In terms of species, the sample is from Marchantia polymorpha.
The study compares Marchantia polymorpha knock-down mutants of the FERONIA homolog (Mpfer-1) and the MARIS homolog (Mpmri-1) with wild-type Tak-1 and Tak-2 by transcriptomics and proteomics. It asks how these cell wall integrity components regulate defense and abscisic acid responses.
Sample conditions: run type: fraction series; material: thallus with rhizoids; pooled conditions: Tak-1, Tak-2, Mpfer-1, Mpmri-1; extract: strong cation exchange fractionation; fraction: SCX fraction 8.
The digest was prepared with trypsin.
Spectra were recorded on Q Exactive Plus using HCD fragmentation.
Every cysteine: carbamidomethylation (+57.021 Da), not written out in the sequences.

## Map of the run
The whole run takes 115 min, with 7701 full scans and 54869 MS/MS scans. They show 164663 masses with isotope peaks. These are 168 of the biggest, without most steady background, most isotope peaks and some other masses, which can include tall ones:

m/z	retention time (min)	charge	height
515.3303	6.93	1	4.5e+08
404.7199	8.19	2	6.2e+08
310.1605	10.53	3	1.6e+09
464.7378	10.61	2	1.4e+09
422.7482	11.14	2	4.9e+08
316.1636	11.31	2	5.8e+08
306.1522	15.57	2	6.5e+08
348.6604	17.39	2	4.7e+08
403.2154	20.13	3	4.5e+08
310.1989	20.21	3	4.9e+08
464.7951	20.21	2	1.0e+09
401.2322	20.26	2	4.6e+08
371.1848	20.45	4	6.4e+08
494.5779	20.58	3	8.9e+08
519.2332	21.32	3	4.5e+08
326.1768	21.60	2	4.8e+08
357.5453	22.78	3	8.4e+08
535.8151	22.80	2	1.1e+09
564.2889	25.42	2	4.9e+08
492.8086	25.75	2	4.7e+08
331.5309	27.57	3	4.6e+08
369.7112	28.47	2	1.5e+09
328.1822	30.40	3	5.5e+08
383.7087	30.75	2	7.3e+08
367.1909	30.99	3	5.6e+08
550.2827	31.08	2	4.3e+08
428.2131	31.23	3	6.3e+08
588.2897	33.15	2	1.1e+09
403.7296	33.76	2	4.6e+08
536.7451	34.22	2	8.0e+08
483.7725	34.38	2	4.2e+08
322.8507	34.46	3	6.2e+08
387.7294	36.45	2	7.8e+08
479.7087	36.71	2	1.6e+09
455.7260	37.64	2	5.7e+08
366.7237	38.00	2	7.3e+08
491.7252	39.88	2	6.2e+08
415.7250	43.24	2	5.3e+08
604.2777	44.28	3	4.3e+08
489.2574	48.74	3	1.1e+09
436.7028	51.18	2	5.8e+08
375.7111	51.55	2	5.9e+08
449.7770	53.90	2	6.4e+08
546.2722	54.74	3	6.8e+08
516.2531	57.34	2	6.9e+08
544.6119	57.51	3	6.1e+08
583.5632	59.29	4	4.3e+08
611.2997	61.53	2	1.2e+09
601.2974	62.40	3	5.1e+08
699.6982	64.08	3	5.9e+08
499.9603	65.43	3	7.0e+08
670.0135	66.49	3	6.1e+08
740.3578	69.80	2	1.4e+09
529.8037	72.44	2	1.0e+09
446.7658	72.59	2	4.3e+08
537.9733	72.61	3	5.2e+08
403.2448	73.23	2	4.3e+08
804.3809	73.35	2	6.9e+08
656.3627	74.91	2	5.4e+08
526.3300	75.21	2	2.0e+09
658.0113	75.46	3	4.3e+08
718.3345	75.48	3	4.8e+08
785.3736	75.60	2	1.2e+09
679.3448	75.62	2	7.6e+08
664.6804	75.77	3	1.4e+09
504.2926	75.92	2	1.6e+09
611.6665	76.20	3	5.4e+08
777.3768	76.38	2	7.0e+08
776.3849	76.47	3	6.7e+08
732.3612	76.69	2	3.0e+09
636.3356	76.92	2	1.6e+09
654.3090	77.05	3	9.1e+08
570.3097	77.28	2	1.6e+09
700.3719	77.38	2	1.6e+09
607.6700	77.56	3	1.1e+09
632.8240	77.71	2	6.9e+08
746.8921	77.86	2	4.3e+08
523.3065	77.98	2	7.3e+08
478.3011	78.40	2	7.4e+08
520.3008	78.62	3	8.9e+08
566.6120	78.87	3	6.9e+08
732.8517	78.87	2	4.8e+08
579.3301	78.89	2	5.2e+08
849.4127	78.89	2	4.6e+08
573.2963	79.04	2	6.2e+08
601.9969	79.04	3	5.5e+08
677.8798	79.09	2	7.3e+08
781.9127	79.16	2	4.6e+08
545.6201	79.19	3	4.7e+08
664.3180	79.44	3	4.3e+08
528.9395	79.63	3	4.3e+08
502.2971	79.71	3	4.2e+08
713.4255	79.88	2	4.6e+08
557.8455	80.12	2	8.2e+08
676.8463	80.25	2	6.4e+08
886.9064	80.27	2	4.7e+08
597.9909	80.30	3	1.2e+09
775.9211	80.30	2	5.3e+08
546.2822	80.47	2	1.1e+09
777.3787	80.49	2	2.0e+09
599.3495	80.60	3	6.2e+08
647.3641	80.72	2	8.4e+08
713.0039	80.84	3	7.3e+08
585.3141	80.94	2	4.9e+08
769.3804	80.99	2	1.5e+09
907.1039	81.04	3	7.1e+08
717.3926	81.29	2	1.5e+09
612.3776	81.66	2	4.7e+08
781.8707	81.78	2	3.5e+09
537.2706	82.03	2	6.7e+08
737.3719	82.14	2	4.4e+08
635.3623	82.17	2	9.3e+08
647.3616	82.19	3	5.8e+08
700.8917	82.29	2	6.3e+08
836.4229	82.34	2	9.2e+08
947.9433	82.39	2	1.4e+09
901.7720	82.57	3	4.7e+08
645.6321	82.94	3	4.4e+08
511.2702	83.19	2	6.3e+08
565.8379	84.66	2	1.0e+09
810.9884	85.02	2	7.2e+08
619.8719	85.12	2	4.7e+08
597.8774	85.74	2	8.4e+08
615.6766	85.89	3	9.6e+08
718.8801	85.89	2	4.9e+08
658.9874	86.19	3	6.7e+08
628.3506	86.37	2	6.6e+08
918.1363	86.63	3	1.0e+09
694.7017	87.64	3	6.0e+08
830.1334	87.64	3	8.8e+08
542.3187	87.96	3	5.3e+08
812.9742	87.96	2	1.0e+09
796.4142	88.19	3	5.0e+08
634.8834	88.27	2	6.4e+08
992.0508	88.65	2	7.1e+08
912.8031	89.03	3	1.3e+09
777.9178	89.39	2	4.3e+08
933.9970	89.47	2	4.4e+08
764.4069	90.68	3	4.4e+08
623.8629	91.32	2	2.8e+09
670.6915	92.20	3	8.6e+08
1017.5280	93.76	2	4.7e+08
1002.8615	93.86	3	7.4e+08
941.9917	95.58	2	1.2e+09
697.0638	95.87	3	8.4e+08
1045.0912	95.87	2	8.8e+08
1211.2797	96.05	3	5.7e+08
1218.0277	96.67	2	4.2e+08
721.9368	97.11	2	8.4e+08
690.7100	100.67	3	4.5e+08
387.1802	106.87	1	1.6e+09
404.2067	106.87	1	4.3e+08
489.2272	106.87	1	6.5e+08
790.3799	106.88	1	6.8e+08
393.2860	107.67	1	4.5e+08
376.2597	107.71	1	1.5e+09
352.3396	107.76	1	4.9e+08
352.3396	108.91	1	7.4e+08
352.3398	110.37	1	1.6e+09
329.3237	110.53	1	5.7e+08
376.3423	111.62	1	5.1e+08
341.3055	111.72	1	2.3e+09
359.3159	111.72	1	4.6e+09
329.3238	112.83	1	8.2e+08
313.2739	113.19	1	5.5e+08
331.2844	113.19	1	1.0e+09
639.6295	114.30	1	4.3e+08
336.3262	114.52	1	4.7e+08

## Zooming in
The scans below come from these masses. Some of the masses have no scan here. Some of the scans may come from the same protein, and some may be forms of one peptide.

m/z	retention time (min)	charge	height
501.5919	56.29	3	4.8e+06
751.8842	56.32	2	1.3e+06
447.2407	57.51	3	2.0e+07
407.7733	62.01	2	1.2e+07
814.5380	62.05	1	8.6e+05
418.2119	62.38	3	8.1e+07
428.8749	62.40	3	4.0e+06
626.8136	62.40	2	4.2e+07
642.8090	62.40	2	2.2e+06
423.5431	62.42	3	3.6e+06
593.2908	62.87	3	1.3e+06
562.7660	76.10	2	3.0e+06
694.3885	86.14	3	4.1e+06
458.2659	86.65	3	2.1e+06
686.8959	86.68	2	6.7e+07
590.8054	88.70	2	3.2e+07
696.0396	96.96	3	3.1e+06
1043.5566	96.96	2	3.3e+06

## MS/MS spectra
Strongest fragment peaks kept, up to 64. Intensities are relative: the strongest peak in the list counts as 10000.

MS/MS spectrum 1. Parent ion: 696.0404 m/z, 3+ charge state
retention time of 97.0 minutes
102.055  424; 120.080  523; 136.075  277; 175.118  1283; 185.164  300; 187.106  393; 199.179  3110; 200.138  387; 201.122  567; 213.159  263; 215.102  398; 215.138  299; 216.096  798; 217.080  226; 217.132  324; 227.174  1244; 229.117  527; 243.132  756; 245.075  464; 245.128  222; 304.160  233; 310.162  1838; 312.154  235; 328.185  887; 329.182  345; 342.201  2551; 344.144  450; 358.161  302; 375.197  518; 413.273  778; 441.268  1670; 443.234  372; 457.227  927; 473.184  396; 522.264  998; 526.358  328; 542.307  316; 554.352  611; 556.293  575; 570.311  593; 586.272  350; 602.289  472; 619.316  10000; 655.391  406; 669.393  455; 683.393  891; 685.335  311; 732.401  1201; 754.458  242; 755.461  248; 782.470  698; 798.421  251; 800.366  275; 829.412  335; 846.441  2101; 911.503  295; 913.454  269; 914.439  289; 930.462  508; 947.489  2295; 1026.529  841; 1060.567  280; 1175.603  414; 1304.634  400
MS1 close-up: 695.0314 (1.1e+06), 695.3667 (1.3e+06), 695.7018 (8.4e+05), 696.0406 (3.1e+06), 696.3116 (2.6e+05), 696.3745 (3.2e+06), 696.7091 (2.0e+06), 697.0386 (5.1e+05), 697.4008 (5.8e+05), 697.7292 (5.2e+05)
Candidate sequences:
1. LIDVIEVEDITNLPFAER: 0.99
Protein: ACT domain-containing protein (AXG93_1335s1440, A0A176W859)
Annotated peaks: 102.055 Imm-E, 120.080 Imm-F, 175.118 y1, 185.164 int(VI-CO), 187.106 int(DV-CO), 199.179 a2, 201.122 int(ID-CO), 213.159 int(VI), 215.102 int(DV), 215.138 int(IT), 216.096 int(TN), 217.080 int(ED-CO), 217.132 int(PF-CO), 227.174 b2, 229.117 int(ID), 243.132 int(IE), 245.075 int(ED), 245.128 int(PF), 304.160 y2, 310.162 y5^2, 328.185 int(IDV), 329.182 int(ITN), 342.201 b3, 344.144 int(VED), 358.161 int(EVE), 375.197 y3, 413.273 a4, 441.268 b4, 457.227 int(DVIE), 473.184 int(EVED), 522.264 y4, 526.358 a5, 554.352 b5, 602.289 y5-NH3, 619.316 y5, 683.393 b6, 732.401 y6, 829.412 y7-NH3, 846.441 y7, 911.503 b8, 930.462 y16^2, 947.489 y8, 1026.529 b9, 1060.567 y9, 1175.603 y10, 1304.634 y11

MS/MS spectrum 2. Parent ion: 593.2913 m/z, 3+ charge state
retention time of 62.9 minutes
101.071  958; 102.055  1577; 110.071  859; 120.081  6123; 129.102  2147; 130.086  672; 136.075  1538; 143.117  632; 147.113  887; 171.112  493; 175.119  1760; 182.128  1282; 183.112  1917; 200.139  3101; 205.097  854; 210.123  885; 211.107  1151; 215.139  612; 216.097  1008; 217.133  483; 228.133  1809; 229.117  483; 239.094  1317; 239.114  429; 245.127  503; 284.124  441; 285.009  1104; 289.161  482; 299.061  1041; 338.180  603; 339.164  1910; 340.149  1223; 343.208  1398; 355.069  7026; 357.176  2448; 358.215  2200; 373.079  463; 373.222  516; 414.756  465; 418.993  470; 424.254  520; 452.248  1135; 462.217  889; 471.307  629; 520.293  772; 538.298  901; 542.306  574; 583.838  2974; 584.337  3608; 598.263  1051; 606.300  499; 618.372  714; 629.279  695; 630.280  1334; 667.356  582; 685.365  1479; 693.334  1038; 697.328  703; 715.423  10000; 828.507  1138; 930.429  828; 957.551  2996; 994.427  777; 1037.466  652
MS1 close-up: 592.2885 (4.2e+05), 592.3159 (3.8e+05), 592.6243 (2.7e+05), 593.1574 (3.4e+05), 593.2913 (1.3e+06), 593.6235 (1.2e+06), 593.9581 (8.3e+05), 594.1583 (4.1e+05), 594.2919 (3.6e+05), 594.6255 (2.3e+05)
Candidate sequences:
1. HTISVFVGDESGM[+15.9949]INR: 0.99
Protein: ACT domain-containing protein (AXG93_1335s1440, A0A176W859)
Annotated peaks: 102.055 Imm-E, 110.071 Imm-H, 120.081 Imm-F, 175.119 y1, 239.114 b2, 289.161 y2, 520.293 b5-H2O, 538.298 b5, 542.306 y5-CH4SO, 606.300 y5, 667.356 b6-H2O, 685.365 b6, 693.334 y6, 930.429 y9-CH4SO, 994.427 y9

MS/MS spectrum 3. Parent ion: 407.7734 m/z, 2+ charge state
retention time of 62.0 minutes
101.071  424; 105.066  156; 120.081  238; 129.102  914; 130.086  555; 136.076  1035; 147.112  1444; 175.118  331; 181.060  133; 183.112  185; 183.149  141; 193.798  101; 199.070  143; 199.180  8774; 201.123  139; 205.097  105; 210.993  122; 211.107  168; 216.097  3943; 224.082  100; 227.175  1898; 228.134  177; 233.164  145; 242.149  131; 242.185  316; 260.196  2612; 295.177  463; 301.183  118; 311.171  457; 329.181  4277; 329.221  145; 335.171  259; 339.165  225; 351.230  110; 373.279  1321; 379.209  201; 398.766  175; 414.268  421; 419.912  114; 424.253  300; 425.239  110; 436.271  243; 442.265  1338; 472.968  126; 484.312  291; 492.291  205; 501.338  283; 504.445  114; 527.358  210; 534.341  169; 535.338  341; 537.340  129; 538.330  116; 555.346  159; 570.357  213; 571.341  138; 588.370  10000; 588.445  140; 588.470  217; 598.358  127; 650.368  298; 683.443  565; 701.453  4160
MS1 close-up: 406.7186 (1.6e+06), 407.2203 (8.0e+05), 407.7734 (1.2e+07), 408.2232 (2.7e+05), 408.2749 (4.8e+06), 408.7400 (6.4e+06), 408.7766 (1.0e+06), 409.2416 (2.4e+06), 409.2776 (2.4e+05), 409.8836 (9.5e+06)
Candidate sequences:
1. LLSQILK: 0.95
Protein: ACT domain-containing protein (AXG93_1335s1440, A0A176W859)
Annotated peaks: 101.071 Imm-Q, 129.102 y1-H2O, 130.086 y1-NH3, 147.112 y1, 183.112 int(LS-H2O), 199.180 a2, 201.123 int(LS), 216.097 int(SQ), 227.175 b2, 242.149 int(QI), 242.185 y2-H2O, 260.196 y2, 311.171 int(LSQ-H2O), 329.181 int(LSQ), 351.230 y6^2, 373.279 y3, 398.766 p-H2O^2, 414.268 a4, 424.253 b4-H2O, 425.239 b4-NH3, 442.265 b4, 484.312 y4-NH3, 501.338 y4, 537.340 b5-H2O, 555.346 b5, 570.357 y5-H2O, 571.341 y5-NH3, 588.370 y5, 683.443 y6-H2O, 701.453 y6

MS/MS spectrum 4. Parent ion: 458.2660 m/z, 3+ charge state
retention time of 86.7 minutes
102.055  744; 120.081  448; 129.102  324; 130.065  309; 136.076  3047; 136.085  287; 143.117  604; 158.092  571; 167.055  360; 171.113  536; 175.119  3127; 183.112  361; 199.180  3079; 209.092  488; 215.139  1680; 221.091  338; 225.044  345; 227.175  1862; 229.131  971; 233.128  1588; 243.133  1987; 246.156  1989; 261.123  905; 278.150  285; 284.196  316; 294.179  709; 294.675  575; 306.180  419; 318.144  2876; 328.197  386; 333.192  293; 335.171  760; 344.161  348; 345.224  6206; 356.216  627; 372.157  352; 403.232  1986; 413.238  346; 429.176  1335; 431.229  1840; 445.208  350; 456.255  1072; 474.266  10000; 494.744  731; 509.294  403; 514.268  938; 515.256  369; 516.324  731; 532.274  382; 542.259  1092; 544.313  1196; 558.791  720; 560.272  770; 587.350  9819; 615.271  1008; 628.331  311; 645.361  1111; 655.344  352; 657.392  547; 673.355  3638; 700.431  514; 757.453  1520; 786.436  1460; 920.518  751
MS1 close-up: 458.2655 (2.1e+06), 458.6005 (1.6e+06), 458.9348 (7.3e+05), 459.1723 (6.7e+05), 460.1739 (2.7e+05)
Candidate sequences:
1. LLEPYGILEVAR: 0.99
Protein: ACT domain-containing protein (AXG93_1335s1440, A0A176W859)
Annotated peaks: 102.055 Imm-E, 136.076 Imm-Y, 143.117 int(GI-CO), 158.092 y1-NH3, 171.113 int(GI), 175.119 y1, 199.180 a2, 215.139 int(LE-CO), 221.091 int(YG), 227.175 b2, 229.131 y2-NH3, 233.128 int(PY-CO), 243.133 int(LE), 246.156 y2, 261.123 int(PY), 284.196 int(GIL), 294.179 y5^2, 318.144 int(PYG), 328.197 y3-NH3, 345.224 y3, 356.216 b3, 413.238 int(GILE), 431.229 int(PYGI), 456.255 y4-H2O, 474.266 y4, 509.294 y9^2, 544.313 int(PYGIL), 587.350 y5, 645.361 a6, 655.344 b6-H2O, 673.355 b6, 700.431 y6, 757.453 y7, 786.436 b7, 920.518 y8

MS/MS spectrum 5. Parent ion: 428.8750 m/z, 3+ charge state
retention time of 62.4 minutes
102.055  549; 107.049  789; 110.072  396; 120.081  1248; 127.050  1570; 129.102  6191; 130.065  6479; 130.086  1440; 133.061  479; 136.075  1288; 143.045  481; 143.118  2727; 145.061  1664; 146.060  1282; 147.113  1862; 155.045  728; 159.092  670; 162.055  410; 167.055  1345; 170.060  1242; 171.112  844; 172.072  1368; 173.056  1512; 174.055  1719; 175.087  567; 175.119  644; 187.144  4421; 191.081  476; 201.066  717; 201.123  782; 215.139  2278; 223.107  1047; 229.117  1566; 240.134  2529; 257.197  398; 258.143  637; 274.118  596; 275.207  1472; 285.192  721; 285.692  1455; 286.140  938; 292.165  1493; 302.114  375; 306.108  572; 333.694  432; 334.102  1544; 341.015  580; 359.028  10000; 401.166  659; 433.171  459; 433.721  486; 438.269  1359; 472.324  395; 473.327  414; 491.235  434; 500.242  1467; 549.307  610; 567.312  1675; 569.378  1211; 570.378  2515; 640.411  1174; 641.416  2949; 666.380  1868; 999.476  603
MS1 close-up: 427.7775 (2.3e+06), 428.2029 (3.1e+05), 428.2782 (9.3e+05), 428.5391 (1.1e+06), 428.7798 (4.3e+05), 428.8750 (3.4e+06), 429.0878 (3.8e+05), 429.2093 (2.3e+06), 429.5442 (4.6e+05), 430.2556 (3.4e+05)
Candidate sequences:
1. DGIDW[+31.9898]VEYKK: 0.90
Protein: Ferredoxin--NADP reductase, chloroplastic (AXG93_3612s1120, A0A176WBD1)
Annotated peaks: 102.055 Imm-E, 129.102 y1-H2O, 130.086 y1-NH3, 136.075 Imm-Y, 145.061 a2, 147.113 y1, 155.045 b2-H2O, 159.092 Imm-W, 173.056 b2, 257.197 y2-H2O, 258.143 a3, 275.207 y2, 286.140 b3, 333.694 y5^2, 401.166 b4, 433.171 int(DW[+31.9898]V), 433.721 y6-H2O^2, 438.269 y3, 491.235 y7-H2O^2, 500.242 y7^2, 549.307 y4-H2O, 567.312 y4, 666.380 y5, 999.476 y7

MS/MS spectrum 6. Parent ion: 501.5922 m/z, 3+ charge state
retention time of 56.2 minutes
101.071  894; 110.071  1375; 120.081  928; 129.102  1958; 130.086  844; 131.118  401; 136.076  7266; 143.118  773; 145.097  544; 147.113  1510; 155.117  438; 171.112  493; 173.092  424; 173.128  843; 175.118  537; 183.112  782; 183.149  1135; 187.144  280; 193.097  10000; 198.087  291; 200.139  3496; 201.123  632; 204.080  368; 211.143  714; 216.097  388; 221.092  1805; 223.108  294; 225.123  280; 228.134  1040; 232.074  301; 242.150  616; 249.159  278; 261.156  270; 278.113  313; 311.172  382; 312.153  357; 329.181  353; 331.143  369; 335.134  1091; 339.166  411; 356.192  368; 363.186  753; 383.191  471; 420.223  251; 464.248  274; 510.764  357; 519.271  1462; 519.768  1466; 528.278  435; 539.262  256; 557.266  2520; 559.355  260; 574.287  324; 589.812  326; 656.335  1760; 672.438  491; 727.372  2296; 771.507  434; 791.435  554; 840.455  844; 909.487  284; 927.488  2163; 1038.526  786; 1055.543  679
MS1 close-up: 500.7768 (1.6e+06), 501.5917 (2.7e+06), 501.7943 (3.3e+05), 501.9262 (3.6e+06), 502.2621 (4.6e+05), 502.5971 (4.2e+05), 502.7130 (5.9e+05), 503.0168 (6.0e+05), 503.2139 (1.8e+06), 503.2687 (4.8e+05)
Candidate sequences:
1. GYNIQSLAVGHSEK: 0.99
Protein: ACT domain-containing protein (AXG93_1335s1440, A0A176W859)
Annotated peaks: 101.071 Imm-Q, 110.071 Imm-H, 129.102 y1-H2O, 130.086 y1-NH3, 136.076 Imm-Y, 143.118 int(AV-CO), 147.113 y1, 171.112 int(AV), 173.092 y3-H2O^2, 173.128 int(SL-CO), 183.112 int(SL-H2O), 193.097 a2, 198.087 int(QS-H2O), 200.139 int(NI-CO), 201.123 int(SL), 216.097 int(QS), 221.092 b2, 228.134 int(NI), 242.150 int(IQ), 278.113 int(YN), 311.172 int(IQS-H2O), 329.181 int(IQS), 335.134 b3, 356.192 int(NIQ), 363.186 y3, 464.248 y9^2, 519.271 y10-H2O^2, 519.768 y10-NH3^2, 528.278 y10^2, 539.262 y5-H2O, 557.266 y5, 656.335 y6, 727.372 y7, 840.455 y8, 927.488 y9, 1038.526 y10-NH3, 1055.543 y10

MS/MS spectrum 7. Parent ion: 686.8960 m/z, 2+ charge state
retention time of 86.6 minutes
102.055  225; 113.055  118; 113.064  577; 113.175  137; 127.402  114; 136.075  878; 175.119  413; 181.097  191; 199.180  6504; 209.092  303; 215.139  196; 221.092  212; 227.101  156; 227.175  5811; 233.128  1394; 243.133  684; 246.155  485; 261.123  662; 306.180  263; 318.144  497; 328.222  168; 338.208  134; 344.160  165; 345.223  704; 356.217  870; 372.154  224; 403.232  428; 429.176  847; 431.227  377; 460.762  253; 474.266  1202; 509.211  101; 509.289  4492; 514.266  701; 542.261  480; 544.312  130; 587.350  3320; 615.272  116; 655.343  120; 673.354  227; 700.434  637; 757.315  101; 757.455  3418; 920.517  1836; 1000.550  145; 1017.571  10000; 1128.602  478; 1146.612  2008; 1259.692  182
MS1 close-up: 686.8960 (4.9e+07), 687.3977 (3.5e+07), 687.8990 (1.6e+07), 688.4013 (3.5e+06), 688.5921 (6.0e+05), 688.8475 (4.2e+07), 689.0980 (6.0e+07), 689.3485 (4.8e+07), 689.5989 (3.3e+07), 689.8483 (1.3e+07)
The same neutral mass as scan 4, at another charge and at about the same time. Recurring here: scan 4's y2, y3, y4, y5, y6, y7, y8 and y9^2.
Candidate sequences:
1. LLEPYGILEVAR: 0.99
Protein: ACT domain-containing protein (AXG93_1335s1440, A0A176W859)
Annotated peaks: 102.055 Imm-E, 136.075 Imm-Y, 175.119 y1, 199.180 a2, 209.092 int(EP-H2O), 215.139 int(LE-CO), 221.092 int(YG), 227.101 int(EP), 227.175 b2, 233.128 int(PY-CO), 243.133 int(LE), 246.155 y2, 261.123 int(PY), 318.144 int(PYG), 328.222 a3, 338.208 b3-H2O, 345.223 y3, 356.217 b3, 431.227 int(PYGI), 460.762 y8^2, 474.266 y4, 509.289 y9^2, 544.312 int(PYGIL), 587.350 y5, 655.343 b6-H2O, 673.354 b6, 700.434 y6, 757.455 y7, 920.517 y8, 1000.550 y9-NH3, 1017.571 y9, 1128.602 y10-H2O, 1146.612 y10, 1259.692 y11

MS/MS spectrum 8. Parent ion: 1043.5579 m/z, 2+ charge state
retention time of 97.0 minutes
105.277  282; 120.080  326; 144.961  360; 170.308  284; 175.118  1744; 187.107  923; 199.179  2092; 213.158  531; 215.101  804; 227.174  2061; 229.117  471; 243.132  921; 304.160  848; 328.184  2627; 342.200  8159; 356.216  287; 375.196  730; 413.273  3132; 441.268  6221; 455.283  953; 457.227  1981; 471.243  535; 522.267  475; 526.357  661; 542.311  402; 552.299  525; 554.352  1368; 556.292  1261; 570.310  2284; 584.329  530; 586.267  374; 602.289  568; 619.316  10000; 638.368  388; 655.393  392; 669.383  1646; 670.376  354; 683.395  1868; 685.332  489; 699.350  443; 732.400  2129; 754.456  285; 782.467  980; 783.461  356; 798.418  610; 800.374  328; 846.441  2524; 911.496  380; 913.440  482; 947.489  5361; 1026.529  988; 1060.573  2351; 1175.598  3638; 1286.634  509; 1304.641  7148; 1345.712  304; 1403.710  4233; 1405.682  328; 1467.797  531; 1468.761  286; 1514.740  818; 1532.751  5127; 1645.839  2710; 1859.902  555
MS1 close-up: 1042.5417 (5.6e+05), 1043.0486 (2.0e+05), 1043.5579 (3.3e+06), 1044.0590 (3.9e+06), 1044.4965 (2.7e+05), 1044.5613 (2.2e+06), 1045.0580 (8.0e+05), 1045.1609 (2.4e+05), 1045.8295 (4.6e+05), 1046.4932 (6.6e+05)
Same neutral mass as scan 1, in a different charge state and at about the same time. The peaks in common include scan 1's y4, y5, y6, y7, y8, y9, y10 and y11.
Candidate sequences:
1. LIDVIEVEDITNLPFAER: 0.99
Protein: ACT domain-containing protein (AXG93_1335s1440, A0A176W859)
Annotated peaks: 120.080 Imm-F, 175.118 y1, 187.107 int(DV-CO), 199.179 a2, 213.158 int(VI), 215.101 int(DV), 227.174 b2, 229.117 int(ID), 243.132 int(IE), 304.160 y2, 328.184 int(IDV), 342.200 b3, 375.196 y3, 413.273 a4, 441.268 b4, 457.227 int(DVIE), 471.243 int(IEVE), 522.267 y4, 526.357 a5, 554.352 b5, 602.289 y5-NH3, 619.316 y5, 683.395 b6, 732.400 y6, 782.467 b7, 846.441 y7, 911.496 b8, 947.489 y8, 1026.529 b9, 1060.573 y9, 1175.598 y10, 1286.634 y11-H2O, 1304.641 y11, 1403.710 y12, 1467.797 b13, 1514.740 y13-H2O, 1532.751 y13, 1645.839 y14

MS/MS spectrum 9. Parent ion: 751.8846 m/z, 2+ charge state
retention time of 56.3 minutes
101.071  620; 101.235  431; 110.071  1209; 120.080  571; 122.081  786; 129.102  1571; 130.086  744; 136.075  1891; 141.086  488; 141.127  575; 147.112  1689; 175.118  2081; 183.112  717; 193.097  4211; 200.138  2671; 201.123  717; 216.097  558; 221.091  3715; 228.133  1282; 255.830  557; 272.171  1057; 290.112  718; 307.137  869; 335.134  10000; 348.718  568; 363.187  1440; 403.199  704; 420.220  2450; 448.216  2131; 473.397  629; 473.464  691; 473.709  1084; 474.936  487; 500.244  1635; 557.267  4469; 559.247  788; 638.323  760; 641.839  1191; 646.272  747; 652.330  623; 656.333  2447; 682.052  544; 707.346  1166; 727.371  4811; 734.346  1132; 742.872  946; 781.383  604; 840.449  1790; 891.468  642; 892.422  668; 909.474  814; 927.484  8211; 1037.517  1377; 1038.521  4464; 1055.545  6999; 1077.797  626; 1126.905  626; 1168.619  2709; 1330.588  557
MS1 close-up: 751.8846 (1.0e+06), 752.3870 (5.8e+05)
Same neutral mass as scan 6, in a different charge state and at about the same time. Recurring here: that scan's y1, y3, y5, y6, y7, y8, y9 and y10.
Candidate sequences:
1. GYNIQSLAVGHSEK: 0.99
Protein: ACT domain-containing protein (AXG93_1335s1440, A0A176W859)
Annotated peaks: 101.071 Imm-Q, 110.071 Imm-H, 129.102 y1-H2O, 130.086 y1-NH3, 136.075 Imm-Y, 147.112 y1, 183.112 int(SL-H2O), 193.097 a2, 200.138 int(NI-CO), 201.123 int(SL), 216.097 int(QS), 221.091 b2, 228.133 int(NI), 307.137 a3, 335.134 b3, 363.187 y3, 420.220 a4, 448.216 b4, 500.244 y4, 557.267 y5, 559.247 b5-NH3, 638.323 y6-H2O, 641.839 y12^2, 656.333 y6, 727.371 y7, 742.872 p-H2O^2, 840.449 y8, 909.474 y9-H2O, 927.484 y9, 1038.521 y10-NH3, 1055.545 y10, 1168.619 y11

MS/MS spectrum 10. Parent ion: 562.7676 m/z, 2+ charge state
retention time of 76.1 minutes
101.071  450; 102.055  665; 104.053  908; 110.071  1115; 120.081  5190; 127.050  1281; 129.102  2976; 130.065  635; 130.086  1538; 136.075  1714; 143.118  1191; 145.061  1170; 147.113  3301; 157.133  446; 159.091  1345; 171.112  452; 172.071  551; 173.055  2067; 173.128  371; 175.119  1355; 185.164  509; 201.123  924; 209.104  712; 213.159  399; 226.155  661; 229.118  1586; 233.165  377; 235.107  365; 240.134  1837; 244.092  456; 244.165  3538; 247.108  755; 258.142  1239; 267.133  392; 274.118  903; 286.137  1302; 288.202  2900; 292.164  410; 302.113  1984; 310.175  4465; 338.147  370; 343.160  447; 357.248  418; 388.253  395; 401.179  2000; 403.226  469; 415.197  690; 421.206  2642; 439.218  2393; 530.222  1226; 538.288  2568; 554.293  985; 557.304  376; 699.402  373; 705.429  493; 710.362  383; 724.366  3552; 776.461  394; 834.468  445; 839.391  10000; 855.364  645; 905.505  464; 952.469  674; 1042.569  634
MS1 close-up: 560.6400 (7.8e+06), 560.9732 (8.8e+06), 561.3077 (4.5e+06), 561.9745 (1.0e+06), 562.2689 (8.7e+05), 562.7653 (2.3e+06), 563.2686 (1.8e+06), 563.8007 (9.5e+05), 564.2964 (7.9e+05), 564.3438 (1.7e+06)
Against scan 5, the neutral mass is about 160.08 Da lighter. Recurring here: scan 5's b2, b3 and y1. Moved by the same mass: scan 5's y7 to 839.391 (y6 here).
Candidate sequences:
1. DGIDWVEYK: 0.99
Protein: Ferredoxin--NADP reductase, chloroplastic (AXG93_3612s1120, A0A176WBD1)
Annotated peaks: 102.055 Imm-E, 129.102 y1-H2O, 130.086 y1-NH3, 136.075 Imm-Y, 143.118 int(GI-CO), 145.061 a2, 147.113 y1, 159.091 Imm-W, 171.112 int(GI), 173.055 b2, 201.123 int(ID-CO), 229.118 int(ID), 258.142 a3, 274.118 int(DW-CO), 286.137 b3, 292.164 y2-H2O, 302.113 int(DW), 310.175 y2, 401.179 int(DWV), 415.197 int(IDW), 421.206 y3-H2O, 439.218 y3, 530.222 int(DWVE), 538.288 y4, 724.366 y5, 839.391 y6, 952.469 y7

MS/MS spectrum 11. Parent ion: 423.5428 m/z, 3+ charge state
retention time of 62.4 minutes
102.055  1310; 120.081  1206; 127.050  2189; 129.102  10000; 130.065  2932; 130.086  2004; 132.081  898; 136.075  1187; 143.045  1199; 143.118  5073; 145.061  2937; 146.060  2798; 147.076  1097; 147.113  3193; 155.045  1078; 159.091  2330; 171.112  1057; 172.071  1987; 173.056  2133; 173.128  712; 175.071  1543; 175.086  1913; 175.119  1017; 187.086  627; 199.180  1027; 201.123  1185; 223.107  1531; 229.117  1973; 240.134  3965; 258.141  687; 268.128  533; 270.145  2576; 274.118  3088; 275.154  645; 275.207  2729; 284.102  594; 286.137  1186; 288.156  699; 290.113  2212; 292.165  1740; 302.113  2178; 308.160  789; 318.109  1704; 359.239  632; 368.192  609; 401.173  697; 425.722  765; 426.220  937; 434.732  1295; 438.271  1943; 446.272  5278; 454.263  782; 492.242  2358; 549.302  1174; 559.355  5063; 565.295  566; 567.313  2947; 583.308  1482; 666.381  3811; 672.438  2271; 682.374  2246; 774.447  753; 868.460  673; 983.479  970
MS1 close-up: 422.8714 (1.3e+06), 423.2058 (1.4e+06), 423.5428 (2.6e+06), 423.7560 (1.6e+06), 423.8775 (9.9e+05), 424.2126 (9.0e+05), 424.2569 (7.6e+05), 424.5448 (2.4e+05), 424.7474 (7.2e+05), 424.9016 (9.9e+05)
Compared with scan 5, this peptide measures about 16.00 Da lighter. Recurring here: that scan's b2, b3, y1, y2, y3, y4 and y5. Shifted by that mass, divided by the ion's charge: that scan's y7 to 983.479, y7^2 to 492.242.
Candidate sequences:
1. DGIDW[+15.9949]VEYKK: 0.75
Protein: Ferredoxin--NADP reductase, chloroplastic (AXG93_3612s1120, A0A176WBD1), if the peptide is right
Annotated peaks: 102.055 Imm-E, 129.102 y1-H2O, 130.086 y1-NH3, 136.075 Imm-Y, 145.061 a2, 147.113 y1, 155.045 b2-H2O, 159.091 Imm-W, 173.056 b2, 258.141 a3, 268.128 b3-H2O, 275.154 y4-H2O^2, 275.207 y2, 286.137 b3, 425.722 y6-H2O^2, 426.220 y6-NH3^2, 434.732 y6^2, 438.271 y3, 492.242 y7^2, 549.302 y4-H2O, 567.313 y4, 666.381 y5, 868.460 y6, 983.479 y7

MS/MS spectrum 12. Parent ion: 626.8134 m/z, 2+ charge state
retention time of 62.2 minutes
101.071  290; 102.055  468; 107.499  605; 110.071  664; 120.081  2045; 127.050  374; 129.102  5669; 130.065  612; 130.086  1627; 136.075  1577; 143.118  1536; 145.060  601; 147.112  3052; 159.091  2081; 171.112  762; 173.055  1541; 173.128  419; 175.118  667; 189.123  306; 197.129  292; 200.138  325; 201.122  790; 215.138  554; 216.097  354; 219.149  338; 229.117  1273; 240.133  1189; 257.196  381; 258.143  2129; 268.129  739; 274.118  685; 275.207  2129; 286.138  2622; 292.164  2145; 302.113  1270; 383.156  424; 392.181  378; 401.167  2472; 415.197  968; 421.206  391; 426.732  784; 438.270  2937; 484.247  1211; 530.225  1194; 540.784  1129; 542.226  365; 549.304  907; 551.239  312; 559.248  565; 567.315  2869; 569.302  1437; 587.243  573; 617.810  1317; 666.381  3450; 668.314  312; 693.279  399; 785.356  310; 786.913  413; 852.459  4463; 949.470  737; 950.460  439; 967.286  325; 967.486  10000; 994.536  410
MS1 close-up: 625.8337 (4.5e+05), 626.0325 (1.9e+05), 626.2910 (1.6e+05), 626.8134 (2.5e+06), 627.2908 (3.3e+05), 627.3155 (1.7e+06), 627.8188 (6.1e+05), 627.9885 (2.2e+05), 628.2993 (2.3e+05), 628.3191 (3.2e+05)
Compared with scan 5, this peptide measures about 31.99 Da lighter. Recurring here: scan 5's b2, b3, b4, y1, y2, y3, y4 and y5. Shifted by that mass, divided by the ion's charge: that scan's y7 to 967.486, y7^2 to 484.247.
Candidate sequences:
1. DGIDWVEYKK: 0.99
Protein: Ferredoxin--NADP reductase, chloroplastic (AXG93_3612s1120, A0A176WBD1)
Annotated peaks: 102.055 Imm-E, 129.102 y1-H2O, 130.086 y1-NH3, 136.075 Imm-Y, 143.118 int(GI-CO), 145.060 a2, 147.112 y1, 159.091 Imm-W, 171.112 int(GI), 173.055 b2, 201.122 int(ID-CO), 229.117 int(ID), 257.196 y2-H2O, 258.143 a3, 268.129 b3-H2O, 274.118 int(DW-CO), 275.207 y2, 286.138 b3, 292.164 int(YK), 302.113 int(DW), 383.156 b4-H2O, 392.181 int(VEY), 401.167 b4, 415.197 int(IDW), 421.206 int(EYK), 426.732 y6^2, 438.270 y3, 484.247 y7^2, 530.225 int(DWVE), 540.784 y8^2, 549.304 y4-H2O, 559.248 a5, 567.315 y4, 569.302 y9^2, 587.243 b5, 617.810 p-H2O^2, 666.381 y5, 852.459 y6, 949.470 y7-H2O, 950.460 y7-NH3, 967.486 y7

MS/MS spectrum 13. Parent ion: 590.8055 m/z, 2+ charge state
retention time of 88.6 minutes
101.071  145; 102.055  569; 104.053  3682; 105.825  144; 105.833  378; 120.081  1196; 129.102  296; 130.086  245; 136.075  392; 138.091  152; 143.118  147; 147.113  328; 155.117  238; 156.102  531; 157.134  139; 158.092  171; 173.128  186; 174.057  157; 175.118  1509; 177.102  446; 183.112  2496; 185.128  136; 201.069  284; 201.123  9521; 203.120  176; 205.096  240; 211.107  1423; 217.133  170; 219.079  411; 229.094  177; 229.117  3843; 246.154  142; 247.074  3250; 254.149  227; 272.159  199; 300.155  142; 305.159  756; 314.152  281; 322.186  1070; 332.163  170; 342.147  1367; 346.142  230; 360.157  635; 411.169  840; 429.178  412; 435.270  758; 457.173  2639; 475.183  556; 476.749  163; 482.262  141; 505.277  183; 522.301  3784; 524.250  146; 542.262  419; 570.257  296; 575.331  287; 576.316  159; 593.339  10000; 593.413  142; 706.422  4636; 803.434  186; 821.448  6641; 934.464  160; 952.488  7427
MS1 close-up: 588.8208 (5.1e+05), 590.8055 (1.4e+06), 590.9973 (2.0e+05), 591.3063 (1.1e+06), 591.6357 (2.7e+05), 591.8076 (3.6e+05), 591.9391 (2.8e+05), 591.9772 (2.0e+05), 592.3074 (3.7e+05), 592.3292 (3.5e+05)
Candidate sequences:
1. EVMDIASIFR: 0.99
Protein: ACT domain-containing protein (AXG93_1335s1440, A0A176W859)
Annotated peaks: 102.055 a1, 104.053 Imm-M, 120.081 Imm-F, 157.134 int(IA-CO), 158.092 y1-NH3, 175.118 y1, 185.128 int(IA), 201.123 a2, 211.107 b2-H2O, 219.079 int(MD-CO), 229.117 b2, 247.074 int(MD), 254.149 int(IAS-H2O), 272.159 int(IAS), 300.155 int(DIA), 305.159 y2-NH3, 322.186 y2, 332.163 a3, 342.147 b3-H2O, 346.142 int(VMD), 360.157 b3, 435.270 y3, 457.173 b4-H2O, 475.183 b4, 476.749 y8^2, 505.277 y4-NH3, 522.301 y4, 570.257 b5-H2O, 575.331 y5-H2O, 576.316 y5-NH3, 593.339 y5, 706.422 y6, 803.434 y7-H2O, 821.448 y7, 952.488 y8

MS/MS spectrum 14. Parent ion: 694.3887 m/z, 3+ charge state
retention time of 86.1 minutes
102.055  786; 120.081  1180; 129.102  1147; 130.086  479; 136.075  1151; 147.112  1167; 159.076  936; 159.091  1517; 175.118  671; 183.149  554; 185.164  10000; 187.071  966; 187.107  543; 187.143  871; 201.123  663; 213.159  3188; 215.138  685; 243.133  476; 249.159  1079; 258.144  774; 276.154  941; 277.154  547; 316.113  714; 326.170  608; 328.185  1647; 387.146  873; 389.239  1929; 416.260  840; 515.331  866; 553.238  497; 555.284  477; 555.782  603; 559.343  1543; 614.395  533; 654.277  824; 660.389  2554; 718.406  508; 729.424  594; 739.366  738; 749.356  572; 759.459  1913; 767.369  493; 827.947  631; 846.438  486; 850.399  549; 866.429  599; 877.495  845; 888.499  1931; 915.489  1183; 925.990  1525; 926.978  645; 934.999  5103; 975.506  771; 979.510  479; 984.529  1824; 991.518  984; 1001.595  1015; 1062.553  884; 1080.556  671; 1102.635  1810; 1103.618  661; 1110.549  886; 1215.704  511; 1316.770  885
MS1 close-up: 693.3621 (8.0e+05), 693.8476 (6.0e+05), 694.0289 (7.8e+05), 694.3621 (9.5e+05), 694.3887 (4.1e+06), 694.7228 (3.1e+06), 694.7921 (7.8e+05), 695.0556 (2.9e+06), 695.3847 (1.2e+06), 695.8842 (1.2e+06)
Candidate sequences:
1. IVDVSNHTITLEVTGILEK: 0.99
Protein: ACT domain-containing protein (AXG93_1335s1440, A0A176W859)
Annotated peaks: 102.055 Imm-E, 129.102 y1-H2O, 130.086 y1-NH3, 147.112 y1, 159.076 int(TG), 185.164 a2, 187.107 int(VS), 187.143 int(TI-CO), 201.123 int(VT), 213.159 b2, 215.138 int(TI), 243.133 int(LE), 258.144 y2-H2O, 276.154 y2, 328.185 b3, 389.239 y3, 559.343 y5, 660.389 y6, 718.406 y13-H2O^2, 759.459 y7, 827.947 y15^2, 866.429 b8, 877.495 y16^2, 888.499 y8, 925.990 y17-H2O^2, 934.999 y17^2, 979.510 b9, 984.529 y18^2, 1001.595 y9, 1062.553 b10-H2O, 1080.556 b10, 1102.635 y10, 1215.704 y11, 1316.770 y12

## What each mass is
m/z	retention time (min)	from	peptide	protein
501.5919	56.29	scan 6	GYNIQSLAVGHSEK	ACT domain-containing protein (A0A176W859)
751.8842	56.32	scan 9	GYNIQSLAVGHSEK	ACT domain-containing protein (A0A176W859)
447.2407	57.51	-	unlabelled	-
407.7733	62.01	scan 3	LLSQILK	ACT domain-containing protein (A0A176W859)
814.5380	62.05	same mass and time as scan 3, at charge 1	LLSQILK	ACT domain-containing protein (A0A176W859)
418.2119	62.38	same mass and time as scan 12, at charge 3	DGIDWVEYKK	Ferredoxin--NADP reductase, chloroplastic (A0A176WBD1)
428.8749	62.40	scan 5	DGIDW[+31.9898]VEYKK	Ferredoxin--NADP reductase, chloroplastic (A0A176WBD1)
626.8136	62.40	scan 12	DGIDWVEYKK	Ferredoxin--NADP reductase, chloroplastic (A0A176WBD1)
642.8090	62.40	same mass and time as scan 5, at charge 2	DGIDW[+31.9898]VEYKK	Ferredoxin--NADP reductase, chloroplastic (A0A176WBD1)
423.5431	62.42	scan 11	DGIDW[+15.9949]VEYKK (uncertain)	Ferredoxin--NADP reductase, chloroplastic (A0A176WBD1), if the peptide is right
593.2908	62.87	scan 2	HTISVFVGDESGM[+15.9949]INR	ACT domain-containing protein (A0A176W859)
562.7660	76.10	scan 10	DGIDWVEYK	Ferredoxin--NADP reductase, chloroplastic (A0A176WBD1)
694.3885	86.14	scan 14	IVDVSNHTITLEVTGILEK	ACT domain-containing protein (A0A176W859)
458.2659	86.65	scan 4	LLEPYGILEVAR	ACT domain-containing protein (A0A176W859)
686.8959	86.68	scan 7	LLEPYGILEVAR	ACT domain-containing protein (A0A176W859)
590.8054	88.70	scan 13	EVMDIASIFR	ACT domain-containing protein (A0A176W859)
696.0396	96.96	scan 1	LIDVIEVEDITNLPFAER	ACT domain-containing protein (A0A176W859)
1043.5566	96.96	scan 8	LIDVIEVEDITNLPFAER	ACT domain-containing protein (A0A176W859)

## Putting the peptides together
- Scans 1, 2, 3, 4, 6, 7, 8, 9, 13 and 14: 7 peptides of ACT domain-containing protein (AXG93_1335s1440, A0A176W859). These scans cover residues 91-106, 351-364, 384-408, 424-433, 436-454 and 461-472 of its 496 residues.
- Scans 5, 10 and 12: 2 peptides of Ferredoxin--NADP reductase, chloroplastic (AXG93_3612s1120, A0A176WBD1). These scans cover residues 351-360 of its 373 residues. Scan 11 may belong here too.